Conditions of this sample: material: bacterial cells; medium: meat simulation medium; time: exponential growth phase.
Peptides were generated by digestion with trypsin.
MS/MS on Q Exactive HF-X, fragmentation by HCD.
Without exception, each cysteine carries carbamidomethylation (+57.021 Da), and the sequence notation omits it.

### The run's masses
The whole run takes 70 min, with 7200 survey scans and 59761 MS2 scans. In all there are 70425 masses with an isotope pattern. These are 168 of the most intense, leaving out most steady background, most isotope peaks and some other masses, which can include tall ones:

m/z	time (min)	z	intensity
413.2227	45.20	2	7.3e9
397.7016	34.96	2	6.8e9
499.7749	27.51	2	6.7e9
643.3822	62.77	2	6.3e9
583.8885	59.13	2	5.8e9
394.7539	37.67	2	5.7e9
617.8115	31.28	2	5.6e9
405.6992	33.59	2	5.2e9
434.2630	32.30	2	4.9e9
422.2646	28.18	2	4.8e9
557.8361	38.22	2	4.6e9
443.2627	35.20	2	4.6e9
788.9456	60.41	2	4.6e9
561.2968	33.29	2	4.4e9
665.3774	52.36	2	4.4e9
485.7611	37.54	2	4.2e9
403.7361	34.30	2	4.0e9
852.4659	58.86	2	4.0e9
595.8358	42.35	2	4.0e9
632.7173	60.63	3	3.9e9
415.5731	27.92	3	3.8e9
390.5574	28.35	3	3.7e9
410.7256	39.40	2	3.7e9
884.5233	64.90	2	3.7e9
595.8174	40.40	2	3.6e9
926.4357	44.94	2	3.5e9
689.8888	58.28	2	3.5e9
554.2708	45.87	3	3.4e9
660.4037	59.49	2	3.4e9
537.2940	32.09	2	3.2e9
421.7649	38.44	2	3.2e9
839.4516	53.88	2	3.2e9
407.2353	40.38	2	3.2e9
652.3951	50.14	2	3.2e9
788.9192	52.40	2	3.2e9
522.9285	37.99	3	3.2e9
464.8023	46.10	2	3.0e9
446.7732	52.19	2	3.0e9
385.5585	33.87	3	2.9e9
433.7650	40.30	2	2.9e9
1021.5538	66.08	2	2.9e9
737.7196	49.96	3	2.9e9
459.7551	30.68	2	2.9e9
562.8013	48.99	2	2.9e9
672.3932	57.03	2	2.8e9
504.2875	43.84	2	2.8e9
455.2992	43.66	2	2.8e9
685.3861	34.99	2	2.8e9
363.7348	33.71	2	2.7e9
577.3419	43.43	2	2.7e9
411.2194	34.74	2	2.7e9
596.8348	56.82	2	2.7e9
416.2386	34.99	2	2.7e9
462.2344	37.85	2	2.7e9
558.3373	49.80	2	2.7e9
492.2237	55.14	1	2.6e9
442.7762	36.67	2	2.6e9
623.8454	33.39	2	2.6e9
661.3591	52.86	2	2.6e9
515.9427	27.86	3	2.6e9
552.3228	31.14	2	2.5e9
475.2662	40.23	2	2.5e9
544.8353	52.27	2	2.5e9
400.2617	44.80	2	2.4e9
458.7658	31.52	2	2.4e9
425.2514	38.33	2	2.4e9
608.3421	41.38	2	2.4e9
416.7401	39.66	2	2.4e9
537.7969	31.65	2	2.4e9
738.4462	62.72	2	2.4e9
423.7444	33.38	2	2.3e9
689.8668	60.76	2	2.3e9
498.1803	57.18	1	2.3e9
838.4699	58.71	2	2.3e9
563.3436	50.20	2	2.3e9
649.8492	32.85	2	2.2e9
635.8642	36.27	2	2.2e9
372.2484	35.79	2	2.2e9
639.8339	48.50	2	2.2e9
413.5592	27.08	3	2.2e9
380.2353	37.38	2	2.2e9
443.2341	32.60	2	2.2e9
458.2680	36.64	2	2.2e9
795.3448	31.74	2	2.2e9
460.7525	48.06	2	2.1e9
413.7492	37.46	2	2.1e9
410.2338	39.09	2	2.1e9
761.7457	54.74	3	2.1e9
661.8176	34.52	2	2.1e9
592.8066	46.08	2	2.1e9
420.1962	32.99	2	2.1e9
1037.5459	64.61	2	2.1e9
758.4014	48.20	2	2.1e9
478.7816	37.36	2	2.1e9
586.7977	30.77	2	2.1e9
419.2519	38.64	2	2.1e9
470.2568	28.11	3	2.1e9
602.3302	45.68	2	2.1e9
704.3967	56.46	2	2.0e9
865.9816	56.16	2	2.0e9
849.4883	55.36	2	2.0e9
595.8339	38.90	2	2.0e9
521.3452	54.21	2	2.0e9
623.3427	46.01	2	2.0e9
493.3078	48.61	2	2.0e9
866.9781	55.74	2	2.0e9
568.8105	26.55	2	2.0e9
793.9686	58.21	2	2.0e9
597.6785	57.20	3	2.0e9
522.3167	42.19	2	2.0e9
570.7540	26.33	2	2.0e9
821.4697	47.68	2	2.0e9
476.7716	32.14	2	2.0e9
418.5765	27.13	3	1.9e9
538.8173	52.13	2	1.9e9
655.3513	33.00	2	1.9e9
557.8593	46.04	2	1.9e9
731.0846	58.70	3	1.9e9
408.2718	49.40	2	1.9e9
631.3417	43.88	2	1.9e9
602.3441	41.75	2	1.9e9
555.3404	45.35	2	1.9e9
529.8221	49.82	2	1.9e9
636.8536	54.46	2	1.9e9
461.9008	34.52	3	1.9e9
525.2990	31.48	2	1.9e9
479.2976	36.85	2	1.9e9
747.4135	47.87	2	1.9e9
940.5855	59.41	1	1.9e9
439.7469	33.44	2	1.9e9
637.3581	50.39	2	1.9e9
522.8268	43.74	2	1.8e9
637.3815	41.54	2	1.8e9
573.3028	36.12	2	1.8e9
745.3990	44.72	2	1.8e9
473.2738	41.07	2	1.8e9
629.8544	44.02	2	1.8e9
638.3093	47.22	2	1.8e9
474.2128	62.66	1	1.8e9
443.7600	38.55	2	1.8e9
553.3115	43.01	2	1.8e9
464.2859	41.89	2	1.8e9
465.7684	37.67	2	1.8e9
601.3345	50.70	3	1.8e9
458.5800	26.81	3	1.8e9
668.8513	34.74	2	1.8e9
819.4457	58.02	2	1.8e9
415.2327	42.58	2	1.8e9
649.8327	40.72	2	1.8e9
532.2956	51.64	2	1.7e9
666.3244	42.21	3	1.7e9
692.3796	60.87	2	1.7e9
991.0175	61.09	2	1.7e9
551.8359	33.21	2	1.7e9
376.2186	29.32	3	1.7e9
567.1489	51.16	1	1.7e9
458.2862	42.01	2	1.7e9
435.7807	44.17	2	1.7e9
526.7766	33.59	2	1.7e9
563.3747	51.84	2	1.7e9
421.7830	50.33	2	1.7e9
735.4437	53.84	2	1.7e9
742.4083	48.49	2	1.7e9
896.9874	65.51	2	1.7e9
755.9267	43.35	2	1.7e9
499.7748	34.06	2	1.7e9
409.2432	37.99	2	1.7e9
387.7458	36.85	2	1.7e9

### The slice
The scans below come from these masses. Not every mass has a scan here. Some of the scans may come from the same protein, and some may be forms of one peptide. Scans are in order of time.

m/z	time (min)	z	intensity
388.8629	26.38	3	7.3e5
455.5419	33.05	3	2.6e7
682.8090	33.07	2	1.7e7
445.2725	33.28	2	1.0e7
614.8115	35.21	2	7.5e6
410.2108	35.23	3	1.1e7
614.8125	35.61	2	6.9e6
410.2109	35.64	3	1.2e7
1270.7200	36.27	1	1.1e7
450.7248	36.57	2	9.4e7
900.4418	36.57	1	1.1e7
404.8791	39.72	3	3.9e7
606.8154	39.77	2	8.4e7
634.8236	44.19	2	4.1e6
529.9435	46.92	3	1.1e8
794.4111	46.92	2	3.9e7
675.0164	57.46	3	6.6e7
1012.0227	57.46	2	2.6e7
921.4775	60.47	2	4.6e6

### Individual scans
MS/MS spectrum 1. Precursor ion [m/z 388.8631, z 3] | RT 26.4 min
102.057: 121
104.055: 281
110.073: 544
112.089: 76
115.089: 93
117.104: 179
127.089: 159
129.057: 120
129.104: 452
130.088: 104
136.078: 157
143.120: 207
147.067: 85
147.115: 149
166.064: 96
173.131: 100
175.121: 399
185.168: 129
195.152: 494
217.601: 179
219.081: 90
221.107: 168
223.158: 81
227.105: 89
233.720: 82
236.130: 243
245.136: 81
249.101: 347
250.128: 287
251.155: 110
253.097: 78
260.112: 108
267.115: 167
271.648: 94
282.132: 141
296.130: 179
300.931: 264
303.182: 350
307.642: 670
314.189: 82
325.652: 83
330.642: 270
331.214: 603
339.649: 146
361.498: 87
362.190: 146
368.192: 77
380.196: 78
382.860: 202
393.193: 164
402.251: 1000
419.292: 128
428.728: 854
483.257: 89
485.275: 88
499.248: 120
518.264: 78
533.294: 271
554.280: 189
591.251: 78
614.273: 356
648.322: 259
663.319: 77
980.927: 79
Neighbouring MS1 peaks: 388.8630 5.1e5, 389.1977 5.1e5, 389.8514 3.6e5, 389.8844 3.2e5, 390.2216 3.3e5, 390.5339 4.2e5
Fragment annotation:
102.057	a1
104.055	imm(M)
110.073	imm(H)
112.089	imm(R-NH3)
175.121	y1
223.158	int(HI-CO)
249.101	b2-H2O
250.128	b4-H2O++
251.155	int(HI)
253.097	int(HD)
267.115	b2
307.642	b5-H2O++
314.189	y3-NH3
331.214	y3
362.190	b3-H2O
380.196	b3
382.860	p-H2O+++
393.193	y7++
402.251	y4
499.248	b4-H2O
518.264	y9++
533.294	y5
614.273	b5-H2O
648.322	y6
Peptide candidates:
#1 EHIHDMAGVR | 0.99
From: (P)ppGpp synthetase (relQ, A0A2X0Q2E7)

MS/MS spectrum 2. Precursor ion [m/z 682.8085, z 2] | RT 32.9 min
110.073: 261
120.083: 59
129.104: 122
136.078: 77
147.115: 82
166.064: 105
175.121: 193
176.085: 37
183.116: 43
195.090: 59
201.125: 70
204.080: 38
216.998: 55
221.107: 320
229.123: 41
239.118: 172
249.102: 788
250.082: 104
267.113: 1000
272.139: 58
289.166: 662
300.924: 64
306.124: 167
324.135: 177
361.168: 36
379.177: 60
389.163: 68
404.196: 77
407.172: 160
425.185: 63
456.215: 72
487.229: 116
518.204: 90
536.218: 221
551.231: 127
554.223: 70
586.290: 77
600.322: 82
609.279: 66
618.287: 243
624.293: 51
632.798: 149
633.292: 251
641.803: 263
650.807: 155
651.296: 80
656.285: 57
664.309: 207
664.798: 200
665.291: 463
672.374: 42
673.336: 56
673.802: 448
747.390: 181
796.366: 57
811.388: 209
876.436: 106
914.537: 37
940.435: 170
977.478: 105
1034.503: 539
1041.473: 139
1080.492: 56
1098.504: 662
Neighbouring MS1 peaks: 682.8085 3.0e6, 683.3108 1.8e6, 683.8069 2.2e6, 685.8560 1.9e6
Fragment annotation:
110.073	imm(H)
120.083	imm(F)
175.121	y1
195.090	int(HG)
239.118	a2
249.102	b2-H2O
267.113	b2
272.139	y2-NH3
289.166	y2
306.124	b3-H2O
324.135	b3
404.196	y3
407.172	b4-H2O
425.185	b4
536.218	b5-H2O
551.231	y4
554.223	b5
586.290	y10-CH4SO++
600.322	y5-CH4SO
609.279	y10-H2O++
618.287	y10++
650.807	p-CH4SO++
673.802	p-H2O++
747.390	y6-CH4SO
811.388	y6
876.436	y7-CH4SO
940.435	y7
977.478	y8-CH4SO
1034.503	y9-CH4SO
1041.473	y8
1080.492	y9-H2O
1098.504	y9
Peptide candidates:
#1 EHGTEFLM(+15.99)DNR | 0.99
From: Asparagine--tRNA ligase (asnC, A0A1D2K913)

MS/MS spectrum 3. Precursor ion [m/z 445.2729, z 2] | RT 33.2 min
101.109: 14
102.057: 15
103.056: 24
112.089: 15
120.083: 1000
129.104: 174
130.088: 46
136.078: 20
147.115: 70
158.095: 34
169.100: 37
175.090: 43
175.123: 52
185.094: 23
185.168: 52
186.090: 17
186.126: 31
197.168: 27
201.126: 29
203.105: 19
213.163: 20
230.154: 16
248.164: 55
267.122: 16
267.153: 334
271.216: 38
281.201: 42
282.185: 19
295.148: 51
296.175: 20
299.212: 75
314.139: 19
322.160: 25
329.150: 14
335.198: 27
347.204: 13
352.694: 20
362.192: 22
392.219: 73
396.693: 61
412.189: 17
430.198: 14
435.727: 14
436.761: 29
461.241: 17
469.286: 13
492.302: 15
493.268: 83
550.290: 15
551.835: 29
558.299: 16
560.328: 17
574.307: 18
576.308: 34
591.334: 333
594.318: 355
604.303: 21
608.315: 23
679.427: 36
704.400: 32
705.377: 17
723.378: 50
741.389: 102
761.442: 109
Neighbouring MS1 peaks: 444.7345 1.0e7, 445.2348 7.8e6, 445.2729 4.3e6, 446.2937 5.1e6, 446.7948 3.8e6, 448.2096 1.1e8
Fragment annotation:
101.109	a1
112.089	imm(R-NH3)
120.083	imm(F)
158.095	y1-NH3
169.100	b2-NH3
175.123	y1
186.126	b2
271.216	a3
281.201	b3-H2O
282.185	b3-NH3
299.212	b3
436.761	p-NH3++
574.307	y5-NH3
591.334	y5
761.442	y7
Peptide candidates:
#1 KGIPFTAR | 0.95
From: (P)ppGpp synthetase (relQ, A0A2X0Q2E7)
Probably co-isolated: FFTTGSTK [z=2] - y1 147.115, y2 248.164, b2 295.148, y3 335.198, y4 392.219, y5 493.268, y6 594.318, y7 741.389

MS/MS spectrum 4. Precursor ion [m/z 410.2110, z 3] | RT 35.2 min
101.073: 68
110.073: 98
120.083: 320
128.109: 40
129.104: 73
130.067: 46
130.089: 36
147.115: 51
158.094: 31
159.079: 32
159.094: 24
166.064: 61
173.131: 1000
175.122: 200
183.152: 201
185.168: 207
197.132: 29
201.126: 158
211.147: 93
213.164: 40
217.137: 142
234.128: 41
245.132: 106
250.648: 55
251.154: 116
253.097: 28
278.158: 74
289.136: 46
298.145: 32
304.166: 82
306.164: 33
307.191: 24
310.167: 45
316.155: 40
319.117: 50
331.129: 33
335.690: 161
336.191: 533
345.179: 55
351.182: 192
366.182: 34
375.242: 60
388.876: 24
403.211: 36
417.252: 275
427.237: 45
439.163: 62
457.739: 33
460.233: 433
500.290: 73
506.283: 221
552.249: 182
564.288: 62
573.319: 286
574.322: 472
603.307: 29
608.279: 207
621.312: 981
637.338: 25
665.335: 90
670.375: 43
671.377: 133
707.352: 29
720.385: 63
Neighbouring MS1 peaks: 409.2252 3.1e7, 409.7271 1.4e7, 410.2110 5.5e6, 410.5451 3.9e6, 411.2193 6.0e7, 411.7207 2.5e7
Fragment annotation:
110.073	imm(H)
158.094	y1-NH3
175.122	y1
251.154	b2
304.166	y2
366.182	b3
388.876	p-CH4SO+++
417.252	y3
500.290	y4-CH4SO
552.249	b5
564.288	y4
637.338	a6
665.335	b6
Peptide candidates:
#1 IHDADLM(+15.99)LER | 0.90
From: Asparagine--tRNA ligase (asnC, A0A1D2K913)
Probably co-isolated: FPLGGNGR [z=2] - b2 245.132, y4 403.211, y5 460.233, y6 573.319, y7 670.375

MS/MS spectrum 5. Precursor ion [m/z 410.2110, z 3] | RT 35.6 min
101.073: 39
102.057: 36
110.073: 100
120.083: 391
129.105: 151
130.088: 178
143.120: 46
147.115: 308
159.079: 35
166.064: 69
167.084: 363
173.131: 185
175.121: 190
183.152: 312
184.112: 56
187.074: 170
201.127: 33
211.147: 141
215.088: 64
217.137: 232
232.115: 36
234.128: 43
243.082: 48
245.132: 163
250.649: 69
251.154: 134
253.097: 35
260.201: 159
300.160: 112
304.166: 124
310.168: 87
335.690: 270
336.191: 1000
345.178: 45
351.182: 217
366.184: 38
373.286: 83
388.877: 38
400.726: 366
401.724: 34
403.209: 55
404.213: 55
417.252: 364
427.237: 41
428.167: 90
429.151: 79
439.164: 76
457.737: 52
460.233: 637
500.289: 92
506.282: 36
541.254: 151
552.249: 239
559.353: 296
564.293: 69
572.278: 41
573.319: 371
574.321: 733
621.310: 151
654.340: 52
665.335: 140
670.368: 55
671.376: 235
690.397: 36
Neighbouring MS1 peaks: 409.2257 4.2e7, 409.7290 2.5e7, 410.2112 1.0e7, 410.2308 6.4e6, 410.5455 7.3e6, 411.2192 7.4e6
The same precursor as scan 4 and at about the same time. The peaks in common include that scan's b2, b3, b5, b6, y1, y2, y3 and y4.
Fragment annotation:
102.057	imm(E)
110.073	imm(H)
175.121	y1
251.154	b2
304.166	y2
366.184	b3
388.877	p-CH4SO+++
417.252	y3
500.289	y4-CH4SO
552.249	b5
564.293	y4
665.335	b6
Peptide candidates:
#1 IHDADLM(+15.99)LER | 0.90
From: Asparagine--tRNA ligase (asnC, A0A1D2K913)
Probably co-isolated: FPLGGNGR [z=2] - b2 245.132, y4 403.209, y5 460.233, y6 573.319, y7 670.368

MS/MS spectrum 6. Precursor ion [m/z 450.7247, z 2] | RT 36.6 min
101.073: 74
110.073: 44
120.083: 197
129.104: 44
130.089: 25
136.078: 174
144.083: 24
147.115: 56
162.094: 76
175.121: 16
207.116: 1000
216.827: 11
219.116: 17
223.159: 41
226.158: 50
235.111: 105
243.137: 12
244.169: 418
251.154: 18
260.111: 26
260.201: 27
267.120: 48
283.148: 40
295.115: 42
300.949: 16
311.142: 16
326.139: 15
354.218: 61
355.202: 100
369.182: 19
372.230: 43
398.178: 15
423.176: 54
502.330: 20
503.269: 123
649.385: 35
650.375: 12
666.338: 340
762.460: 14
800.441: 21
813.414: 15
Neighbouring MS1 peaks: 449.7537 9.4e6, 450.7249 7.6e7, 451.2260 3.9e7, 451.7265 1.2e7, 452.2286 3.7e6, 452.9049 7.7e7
Fragment annotation:
101.073	imm(Q)
120.083	imm(F)
129.104	y1-H2O
130.089	y1-NH3
136.078	imm(Y)
147.115	y1
207.116	a2
226.158	y2-H2O
235.111	b2
244.169	y2
260.111	int(MQ)
267.120	int(YM-CO)
283.148	int(FY-CO)
295.115	int(YM)
311.142	int(FY)
354.218	y3-H2O
355.202	y3-NH3
372.230	y3
398.178	b3
423.176	int(YMQ)
503.269	y4
666.338	y5
813.414	y6
Peptide candidates:
#1 SFYMQPK | 0.99
From: Asparagine--tRNA ligase (asnC, A0A1D2K913)

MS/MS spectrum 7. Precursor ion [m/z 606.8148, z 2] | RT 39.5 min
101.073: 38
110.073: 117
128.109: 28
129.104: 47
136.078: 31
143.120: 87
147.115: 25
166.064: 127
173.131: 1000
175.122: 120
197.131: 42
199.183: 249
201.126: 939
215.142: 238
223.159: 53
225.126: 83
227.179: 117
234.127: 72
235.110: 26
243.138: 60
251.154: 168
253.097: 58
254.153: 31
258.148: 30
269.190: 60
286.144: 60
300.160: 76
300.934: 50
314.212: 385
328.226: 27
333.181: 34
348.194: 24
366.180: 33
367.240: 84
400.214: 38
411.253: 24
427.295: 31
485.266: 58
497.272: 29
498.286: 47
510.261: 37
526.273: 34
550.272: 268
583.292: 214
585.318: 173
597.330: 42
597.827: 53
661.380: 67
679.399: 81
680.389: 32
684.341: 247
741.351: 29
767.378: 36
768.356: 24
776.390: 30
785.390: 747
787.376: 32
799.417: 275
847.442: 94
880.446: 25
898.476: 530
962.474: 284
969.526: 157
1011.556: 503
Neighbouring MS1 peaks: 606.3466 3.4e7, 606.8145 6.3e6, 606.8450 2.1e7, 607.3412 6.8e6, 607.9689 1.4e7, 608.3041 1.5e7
Compared with scan 4, the neutral mass is about 16.00 Da lighter. Shared peaks include scan 4's b2, b3 and y1.
Fragment annotation:
110.073	imm(H)
175.122	y1
223.159	a2
251.154	b2
366.180	b3
550.272	y9++
661.380	y5
847.442	y7
962.474	y8
Peptide candidates:
#1 IHDADLMLER | 0.90
From: Asparagine--tRNA ligase (asnC, A0A1D2K913)
Probably co-isolated: ELGIDVSSHVR [z=2] - b2 243.138, b3 300.160, y3 411.253, y4 498.286, y5 585.318, y7 799.417, y9 969.526

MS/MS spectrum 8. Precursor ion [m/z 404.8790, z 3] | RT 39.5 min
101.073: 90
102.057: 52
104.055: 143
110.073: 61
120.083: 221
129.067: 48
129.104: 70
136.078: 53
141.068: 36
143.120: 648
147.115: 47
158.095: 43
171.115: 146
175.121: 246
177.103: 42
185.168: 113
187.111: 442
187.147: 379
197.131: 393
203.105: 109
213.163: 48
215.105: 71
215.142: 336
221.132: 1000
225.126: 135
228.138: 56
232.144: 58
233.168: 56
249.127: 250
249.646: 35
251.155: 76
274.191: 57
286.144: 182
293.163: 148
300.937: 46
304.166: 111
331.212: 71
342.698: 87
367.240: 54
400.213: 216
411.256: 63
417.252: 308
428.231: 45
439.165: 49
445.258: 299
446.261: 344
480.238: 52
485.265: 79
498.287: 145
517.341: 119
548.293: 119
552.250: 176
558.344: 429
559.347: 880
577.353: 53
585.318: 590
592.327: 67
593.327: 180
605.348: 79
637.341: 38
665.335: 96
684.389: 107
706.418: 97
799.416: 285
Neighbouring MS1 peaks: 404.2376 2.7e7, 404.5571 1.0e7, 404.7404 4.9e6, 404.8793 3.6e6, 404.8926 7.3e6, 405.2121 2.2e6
Relative to scan 4, the neutral mass is about 16.00 Da lighter. Recurring here: scan 4's b2, b5, b6, y1, y2 and y3. Moved by the same mass: scan 4's y4 to 548.293.
Fragment annotation:
102.057	imm(E)
104.055	imm(M)
110.073	imm(H)
158.095	y1-NH3
175.121	y1
251.155	b2
304.166	y2
417.252	y3
548.293	y4
552.250	b5
637.341	a6
665.335	b6
Peptide candidates:
#1 IHDADLMLER | 0.90
From: Asparagine--tRNA ligase (asnC, A0A1D2K913)
Probably co-isolated: ELGIDVSSHVR [z=3] - y2 274.191, y3 411.256, y4 498.287, y5 585.318, y6 684.389, y7 799.416

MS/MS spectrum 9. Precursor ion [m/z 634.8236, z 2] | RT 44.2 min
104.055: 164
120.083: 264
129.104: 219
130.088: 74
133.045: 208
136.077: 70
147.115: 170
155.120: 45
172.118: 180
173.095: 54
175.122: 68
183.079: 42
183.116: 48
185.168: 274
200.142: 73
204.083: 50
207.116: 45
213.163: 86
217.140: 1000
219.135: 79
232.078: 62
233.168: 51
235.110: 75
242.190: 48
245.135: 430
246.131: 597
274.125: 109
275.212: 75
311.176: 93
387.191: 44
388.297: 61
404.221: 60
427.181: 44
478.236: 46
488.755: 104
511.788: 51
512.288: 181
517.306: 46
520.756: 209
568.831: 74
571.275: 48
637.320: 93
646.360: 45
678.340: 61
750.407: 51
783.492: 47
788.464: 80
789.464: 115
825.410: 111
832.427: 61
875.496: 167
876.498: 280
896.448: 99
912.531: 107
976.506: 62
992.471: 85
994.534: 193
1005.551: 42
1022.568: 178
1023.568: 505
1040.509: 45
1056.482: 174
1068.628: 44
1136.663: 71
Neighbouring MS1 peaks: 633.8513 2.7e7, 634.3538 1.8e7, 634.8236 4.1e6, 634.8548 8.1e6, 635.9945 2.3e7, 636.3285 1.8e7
Fragment annotation:
120.083	imm(F)
129.104	y1-H2O
130.088	y1-NH3
133.045	imm(C(cam))
147.115	y1
185.168	a2
213.163	b2
678.340	y6
825.410	y7
896.448	y8
1056.482	y9
Peptide candidates:
#1 VICAFTSDIDK | 0.99
From: (P)ppGpp synthetase (relQ, A0A2X0Q2E7)
Probably co-isolated: HGMTPIICCGETLEQR [z=3] - y1 175.122, b4 427.181, b6 637.320, y5 646.360, b7 750.407, y7 832.427

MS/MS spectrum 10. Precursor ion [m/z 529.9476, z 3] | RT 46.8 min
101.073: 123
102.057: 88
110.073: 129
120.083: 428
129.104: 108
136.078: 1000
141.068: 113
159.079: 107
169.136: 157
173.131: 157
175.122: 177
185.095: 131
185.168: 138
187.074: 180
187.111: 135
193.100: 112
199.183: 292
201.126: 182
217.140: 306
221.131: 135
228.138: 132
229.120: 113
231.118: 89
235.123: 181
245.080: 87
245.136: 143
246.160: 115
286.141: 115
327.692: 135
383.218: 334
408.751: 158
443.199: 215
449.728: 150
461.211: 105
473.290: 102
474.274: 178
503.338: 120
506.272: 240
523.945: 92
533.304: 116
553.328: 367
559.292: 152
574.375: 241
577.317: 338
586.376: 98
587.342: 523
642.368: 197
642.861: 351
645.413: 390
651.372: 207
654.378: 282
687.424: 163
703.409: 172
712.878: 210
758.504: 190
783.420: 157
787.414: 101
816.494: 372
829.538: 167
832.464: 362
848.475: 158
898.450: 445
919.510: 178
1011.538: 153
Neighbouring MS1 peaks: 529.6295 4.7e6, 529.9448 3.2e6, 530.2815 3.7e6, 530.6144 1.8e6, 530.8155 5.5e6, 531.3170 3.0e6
Fragment annotation:
101.073	a1
102.057	imm(E)
110.073	imm(H)
120.083	imm(F)
175.122	y1
246.160	y2
327.692	y6++
383.218	y3
449.728	y8++
461.211	b4-NH3
506.272	y9++
523.945	p-H2O+++
553.328	y5
559.292	b5-H2O
654.378	y6
783.420	y7
787.414	b7-H2O
898.450	y8
1011.538	y9
Peptide candidates:
#1 QTFTVIDETGIHAR | 0.90
#2 YGDVPHAGFGLGLER | 0.05
More than one sequence is compatible with the scan.
From: Phosphocarrier protein HPr (ptsH, A0A1D2KKG1)

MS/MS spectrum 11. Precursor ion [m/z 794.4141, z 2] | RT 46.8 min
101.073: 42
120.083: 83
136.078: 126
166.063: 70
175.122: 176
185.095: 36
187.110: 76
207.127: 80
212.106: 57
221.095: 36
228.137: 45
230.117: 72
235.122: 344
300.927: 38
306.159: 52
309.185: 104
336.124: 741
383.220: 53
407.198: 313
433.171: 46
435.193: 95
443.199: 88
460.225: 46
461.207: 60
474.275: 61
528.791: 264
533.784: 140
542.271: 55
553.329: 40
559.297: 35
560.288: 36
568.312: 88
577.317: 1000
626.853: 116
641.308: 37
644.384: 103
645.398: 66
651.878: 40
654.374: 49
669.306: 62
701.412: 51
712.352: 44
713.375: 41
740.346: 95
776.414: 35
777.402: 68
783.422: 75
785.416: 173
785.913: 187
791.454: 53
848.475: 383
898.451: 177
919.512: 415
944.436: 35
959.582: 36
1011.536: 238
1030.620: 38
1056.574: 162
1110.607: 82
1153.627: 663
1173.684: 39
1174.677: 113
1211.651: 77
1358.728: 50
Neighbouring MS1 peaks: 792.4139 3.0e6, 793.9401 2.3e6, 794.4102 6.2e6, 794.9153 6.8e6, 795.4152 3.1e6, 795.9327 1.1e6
Fragment annotation:
120.083	imm(F)
136.078	imm(Y)
175.122	y1
207.127	int(PH-CO)
221.095	b2
228.137	int(GLG)
235.122	int(PH)
306.159	int(PHA)
336.124	b3
407.198	a4
435.193	b4
474.275	y4
528.791	y10++
568.312	y11-H2O++
577.317	y11++
626.853	y12++
644.384	y6
669.306	b6
712.352	a7
740.346	b7
791.454	y7
848.475	y8
919.512	y9
944.436	b9
1056.574	y10
1153.627	y11
Peptide candidates:
#1 YGDVPHAGFGLGLER | 0.99
From: Asparagine--tRNA ligase (asnC, A0A1D2K913)

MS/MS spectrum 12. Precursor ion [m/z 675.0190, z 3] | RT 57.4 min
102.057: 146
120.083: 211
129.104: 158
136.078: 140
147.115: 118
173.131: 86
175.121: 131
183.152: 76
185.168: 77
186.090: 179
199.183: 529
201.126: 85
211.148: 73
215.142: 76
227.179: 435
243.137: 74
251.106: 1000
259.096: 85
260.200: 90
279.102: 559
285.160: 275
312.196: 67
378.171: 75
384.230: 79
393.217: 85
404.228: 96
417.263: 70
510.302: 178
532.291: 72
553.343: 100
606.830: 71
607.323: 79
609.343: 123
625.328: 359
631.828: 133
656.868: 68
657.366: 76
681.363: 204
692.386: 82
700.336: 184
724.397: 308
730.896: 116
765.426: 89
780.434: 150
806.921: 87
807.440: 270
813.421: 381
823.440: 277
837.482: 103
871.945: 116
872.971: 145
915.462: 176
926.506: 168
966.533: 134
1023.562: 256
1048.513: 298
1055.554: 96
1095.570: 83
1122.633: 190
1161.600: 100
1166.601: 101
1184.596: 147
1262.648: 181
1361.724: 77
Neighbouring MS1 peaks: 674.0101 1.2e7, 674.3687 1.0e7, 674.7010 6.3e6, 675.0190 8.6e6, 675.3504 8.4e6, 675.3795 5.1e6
Fragment annotation:
136.078	imm(Y)
175.121	y1
251.106	a2
279.102	b2
285.160	int(VGQ)
378.171	b3
384.230	int(VGQV)
417.263	y3
532.291	y4
631.828	y10++
681.363	y11++
730.896	y12++
823.440	y14++
872.971	y15++
1048.513	y8
1161.600	y9
1262.648	y10
1361.724	y11
Peptide candidates:
#1 DYVGQVVTIGCWLDNKR | 0.99
From: Asparagine--tRNA ligase (asnC, A0A1D2K913)
Probably co-isolated: LLVGSVTEYVIR [z=2] - b2 227.179, y6 780.434, y8 966.533, y9 1023.562, y10 1122.633

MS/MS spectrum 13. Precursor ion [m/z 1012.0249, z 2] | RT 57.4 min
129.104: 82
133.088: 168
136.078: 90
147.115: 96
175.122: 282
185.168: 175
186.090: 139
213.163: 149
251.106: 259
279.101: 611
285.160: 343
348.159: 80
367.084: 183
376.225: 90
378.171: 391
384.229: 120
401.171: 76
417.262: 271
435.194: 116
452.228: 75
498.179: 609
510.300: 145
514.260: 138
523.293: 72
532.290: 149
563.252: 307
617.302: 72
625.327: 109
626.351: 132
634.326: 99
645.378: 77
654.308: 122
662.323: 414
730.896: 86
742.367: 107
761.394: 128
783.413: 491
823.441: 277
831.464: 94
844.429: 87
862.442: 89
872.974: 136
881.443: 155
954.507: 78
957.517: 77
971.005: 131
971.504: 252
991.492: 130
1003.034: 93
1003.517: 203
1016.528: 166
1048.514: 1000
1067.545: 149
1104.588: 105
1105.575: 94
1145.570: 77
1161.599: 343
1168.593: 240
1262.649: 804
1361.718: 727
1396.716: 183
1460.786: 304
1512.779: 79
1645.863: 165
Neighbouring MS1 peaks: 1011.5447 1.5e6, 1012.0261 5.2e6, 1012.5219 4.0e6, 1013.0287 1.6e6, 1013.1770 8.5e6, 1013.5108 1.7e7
The same neutral mass as scan 12, in a different charge state and at about the same time. Shared peaks include that scan's y4, y8, y9, y10, y11, y12++, y14++ and y15++.
Fragment annotation:
136.078	imm(Y)
175.122	y1
186.090	int(GQ)
251.106	a2
279.101	b2
285.160	int(VGQ)
378.171	b3
384.229	int(VGQV)
417.262	y3
435.194	b4
532.290	y4
563.252	b5
634.326	a6
645.378	y5
662.323	b6
730.896	y12++
761.394	b7
823.441	y14++
831.464	y6
844.429	b8-H2O
862.442	b8
872.974	y15++
954.507	y16++
957.517	b9-H2O
991.492	y7
1003.517	p-NH3++
1048.514	y8
1161.599	y9
1262.649	y10
1361.718	y11
1460.786	y12
1645.863	y14
Peptide candidates:
#1 DYVGQVVTIGCWLDNKR | 0.99
From: Asparagine--tRNA ligase (asnC, A0A1D2K913)

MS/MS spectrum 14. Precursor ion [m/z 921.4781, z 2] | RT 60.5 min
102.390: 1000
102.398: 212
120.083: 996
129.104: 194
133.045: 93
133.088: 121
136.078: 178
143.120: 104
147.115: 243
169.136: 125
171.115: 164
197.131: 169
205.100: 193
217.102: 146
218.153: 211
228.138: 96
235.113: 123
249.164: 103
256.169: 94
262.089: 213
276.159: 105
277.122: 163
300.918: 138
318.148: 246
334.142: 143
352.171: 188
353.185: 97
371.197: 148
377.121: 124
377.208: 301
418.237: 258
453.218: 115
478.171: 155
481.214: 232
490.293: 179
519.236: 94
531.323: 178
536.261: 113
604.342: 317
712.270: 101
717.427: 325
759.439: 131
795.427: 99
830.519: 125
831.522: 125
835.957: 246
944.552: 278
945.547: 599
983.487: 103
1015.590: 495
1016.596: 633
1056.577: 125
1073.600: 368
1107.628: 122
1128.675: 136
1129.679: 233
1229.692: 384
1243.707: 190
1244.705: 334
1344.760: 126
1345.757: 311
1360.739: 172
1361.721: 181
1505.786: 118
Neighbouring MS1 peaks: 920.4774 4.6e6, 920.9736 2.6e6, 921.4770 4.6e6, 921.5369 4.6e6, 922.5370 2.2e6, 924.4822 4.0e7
Fragment annotation:
120.083	imm(F)
129.104	y1-H2O
147.115	y1
205.100	b2
218.153	y2
334.142	int(GFE)
352.171	b3
418.237	y4
453.218	a4
481.214	b4
531.323	y5
759.439	y7
945.547	y9
1056.577	y10-NH3
1073.600	y10
1229.692	y12
1360.739	y13
Peptide candidates:
#1 FGFEMGVQSVEVIAEAK at M+1 | 0.99
From: Asparagine--tRNA ligase (asnC, A0A1D2K913)

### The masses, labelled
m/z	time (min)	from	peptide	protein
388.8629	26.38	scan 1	EHIHDMAGVR	relQ
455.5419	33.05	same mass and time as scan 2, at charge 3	EHGTEFLM(+15.99)DNR	asnC
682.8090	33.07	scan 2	EHGTEFLM(+15.99)DNR	asnC
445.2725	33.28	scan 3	KGIPFTAR	relQ
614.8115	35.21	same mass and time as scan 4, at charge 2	IHDADLM(+15.99)LER	asnC
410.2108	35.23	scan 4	IHDADLM(+15.99)LER	asnC
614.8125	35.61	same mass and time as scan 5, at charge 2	IHDADLM(+15.99)LER	asnC
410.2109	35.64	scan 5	IHDADLM(+15.99)LER	asnC
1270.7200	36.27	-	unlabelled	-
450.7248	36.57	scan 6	SFYMQPK	asnC
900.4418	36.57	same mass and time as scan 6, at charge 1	SFYMQPK	asnC
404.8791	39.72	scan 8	IHDADLMLER	asnC
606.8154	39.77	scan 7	IHDADLMLER	asnC
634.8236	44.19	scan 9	VICAFTSDIDK	relQ
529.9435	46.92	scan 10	QTFTVIDETGIHAR	ptsH
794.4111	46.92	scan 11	YGDVPHAGFGLGLER	asnC
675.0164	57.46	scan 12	DYVGQVVTIGCWLDNKR	asnC
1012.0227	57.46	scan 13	DYVGQVVTIGCWLDNKR	asnC
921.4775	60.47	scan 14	FGFEMGVQSVEVIAEAK at M+1	asnC

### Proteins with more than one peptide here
- Scans 1, 3 and 9: 3 peptides of (P)ppGpp synthetase (relQ, A0A2X0Q2E7). These scans cover residues 67-74 and 78-98 of its 207 residues.
- Scans 2, 4, 5, 6, 7, 8, 11, 12, 13 and 14: 6 peptides of Asparagine--tRNA ligase (asnC, A0A1D2K913). These scans cover residues 10-26, 83-99, 107-117, 327-333, 361-370 and 390-404 of its 430 residues.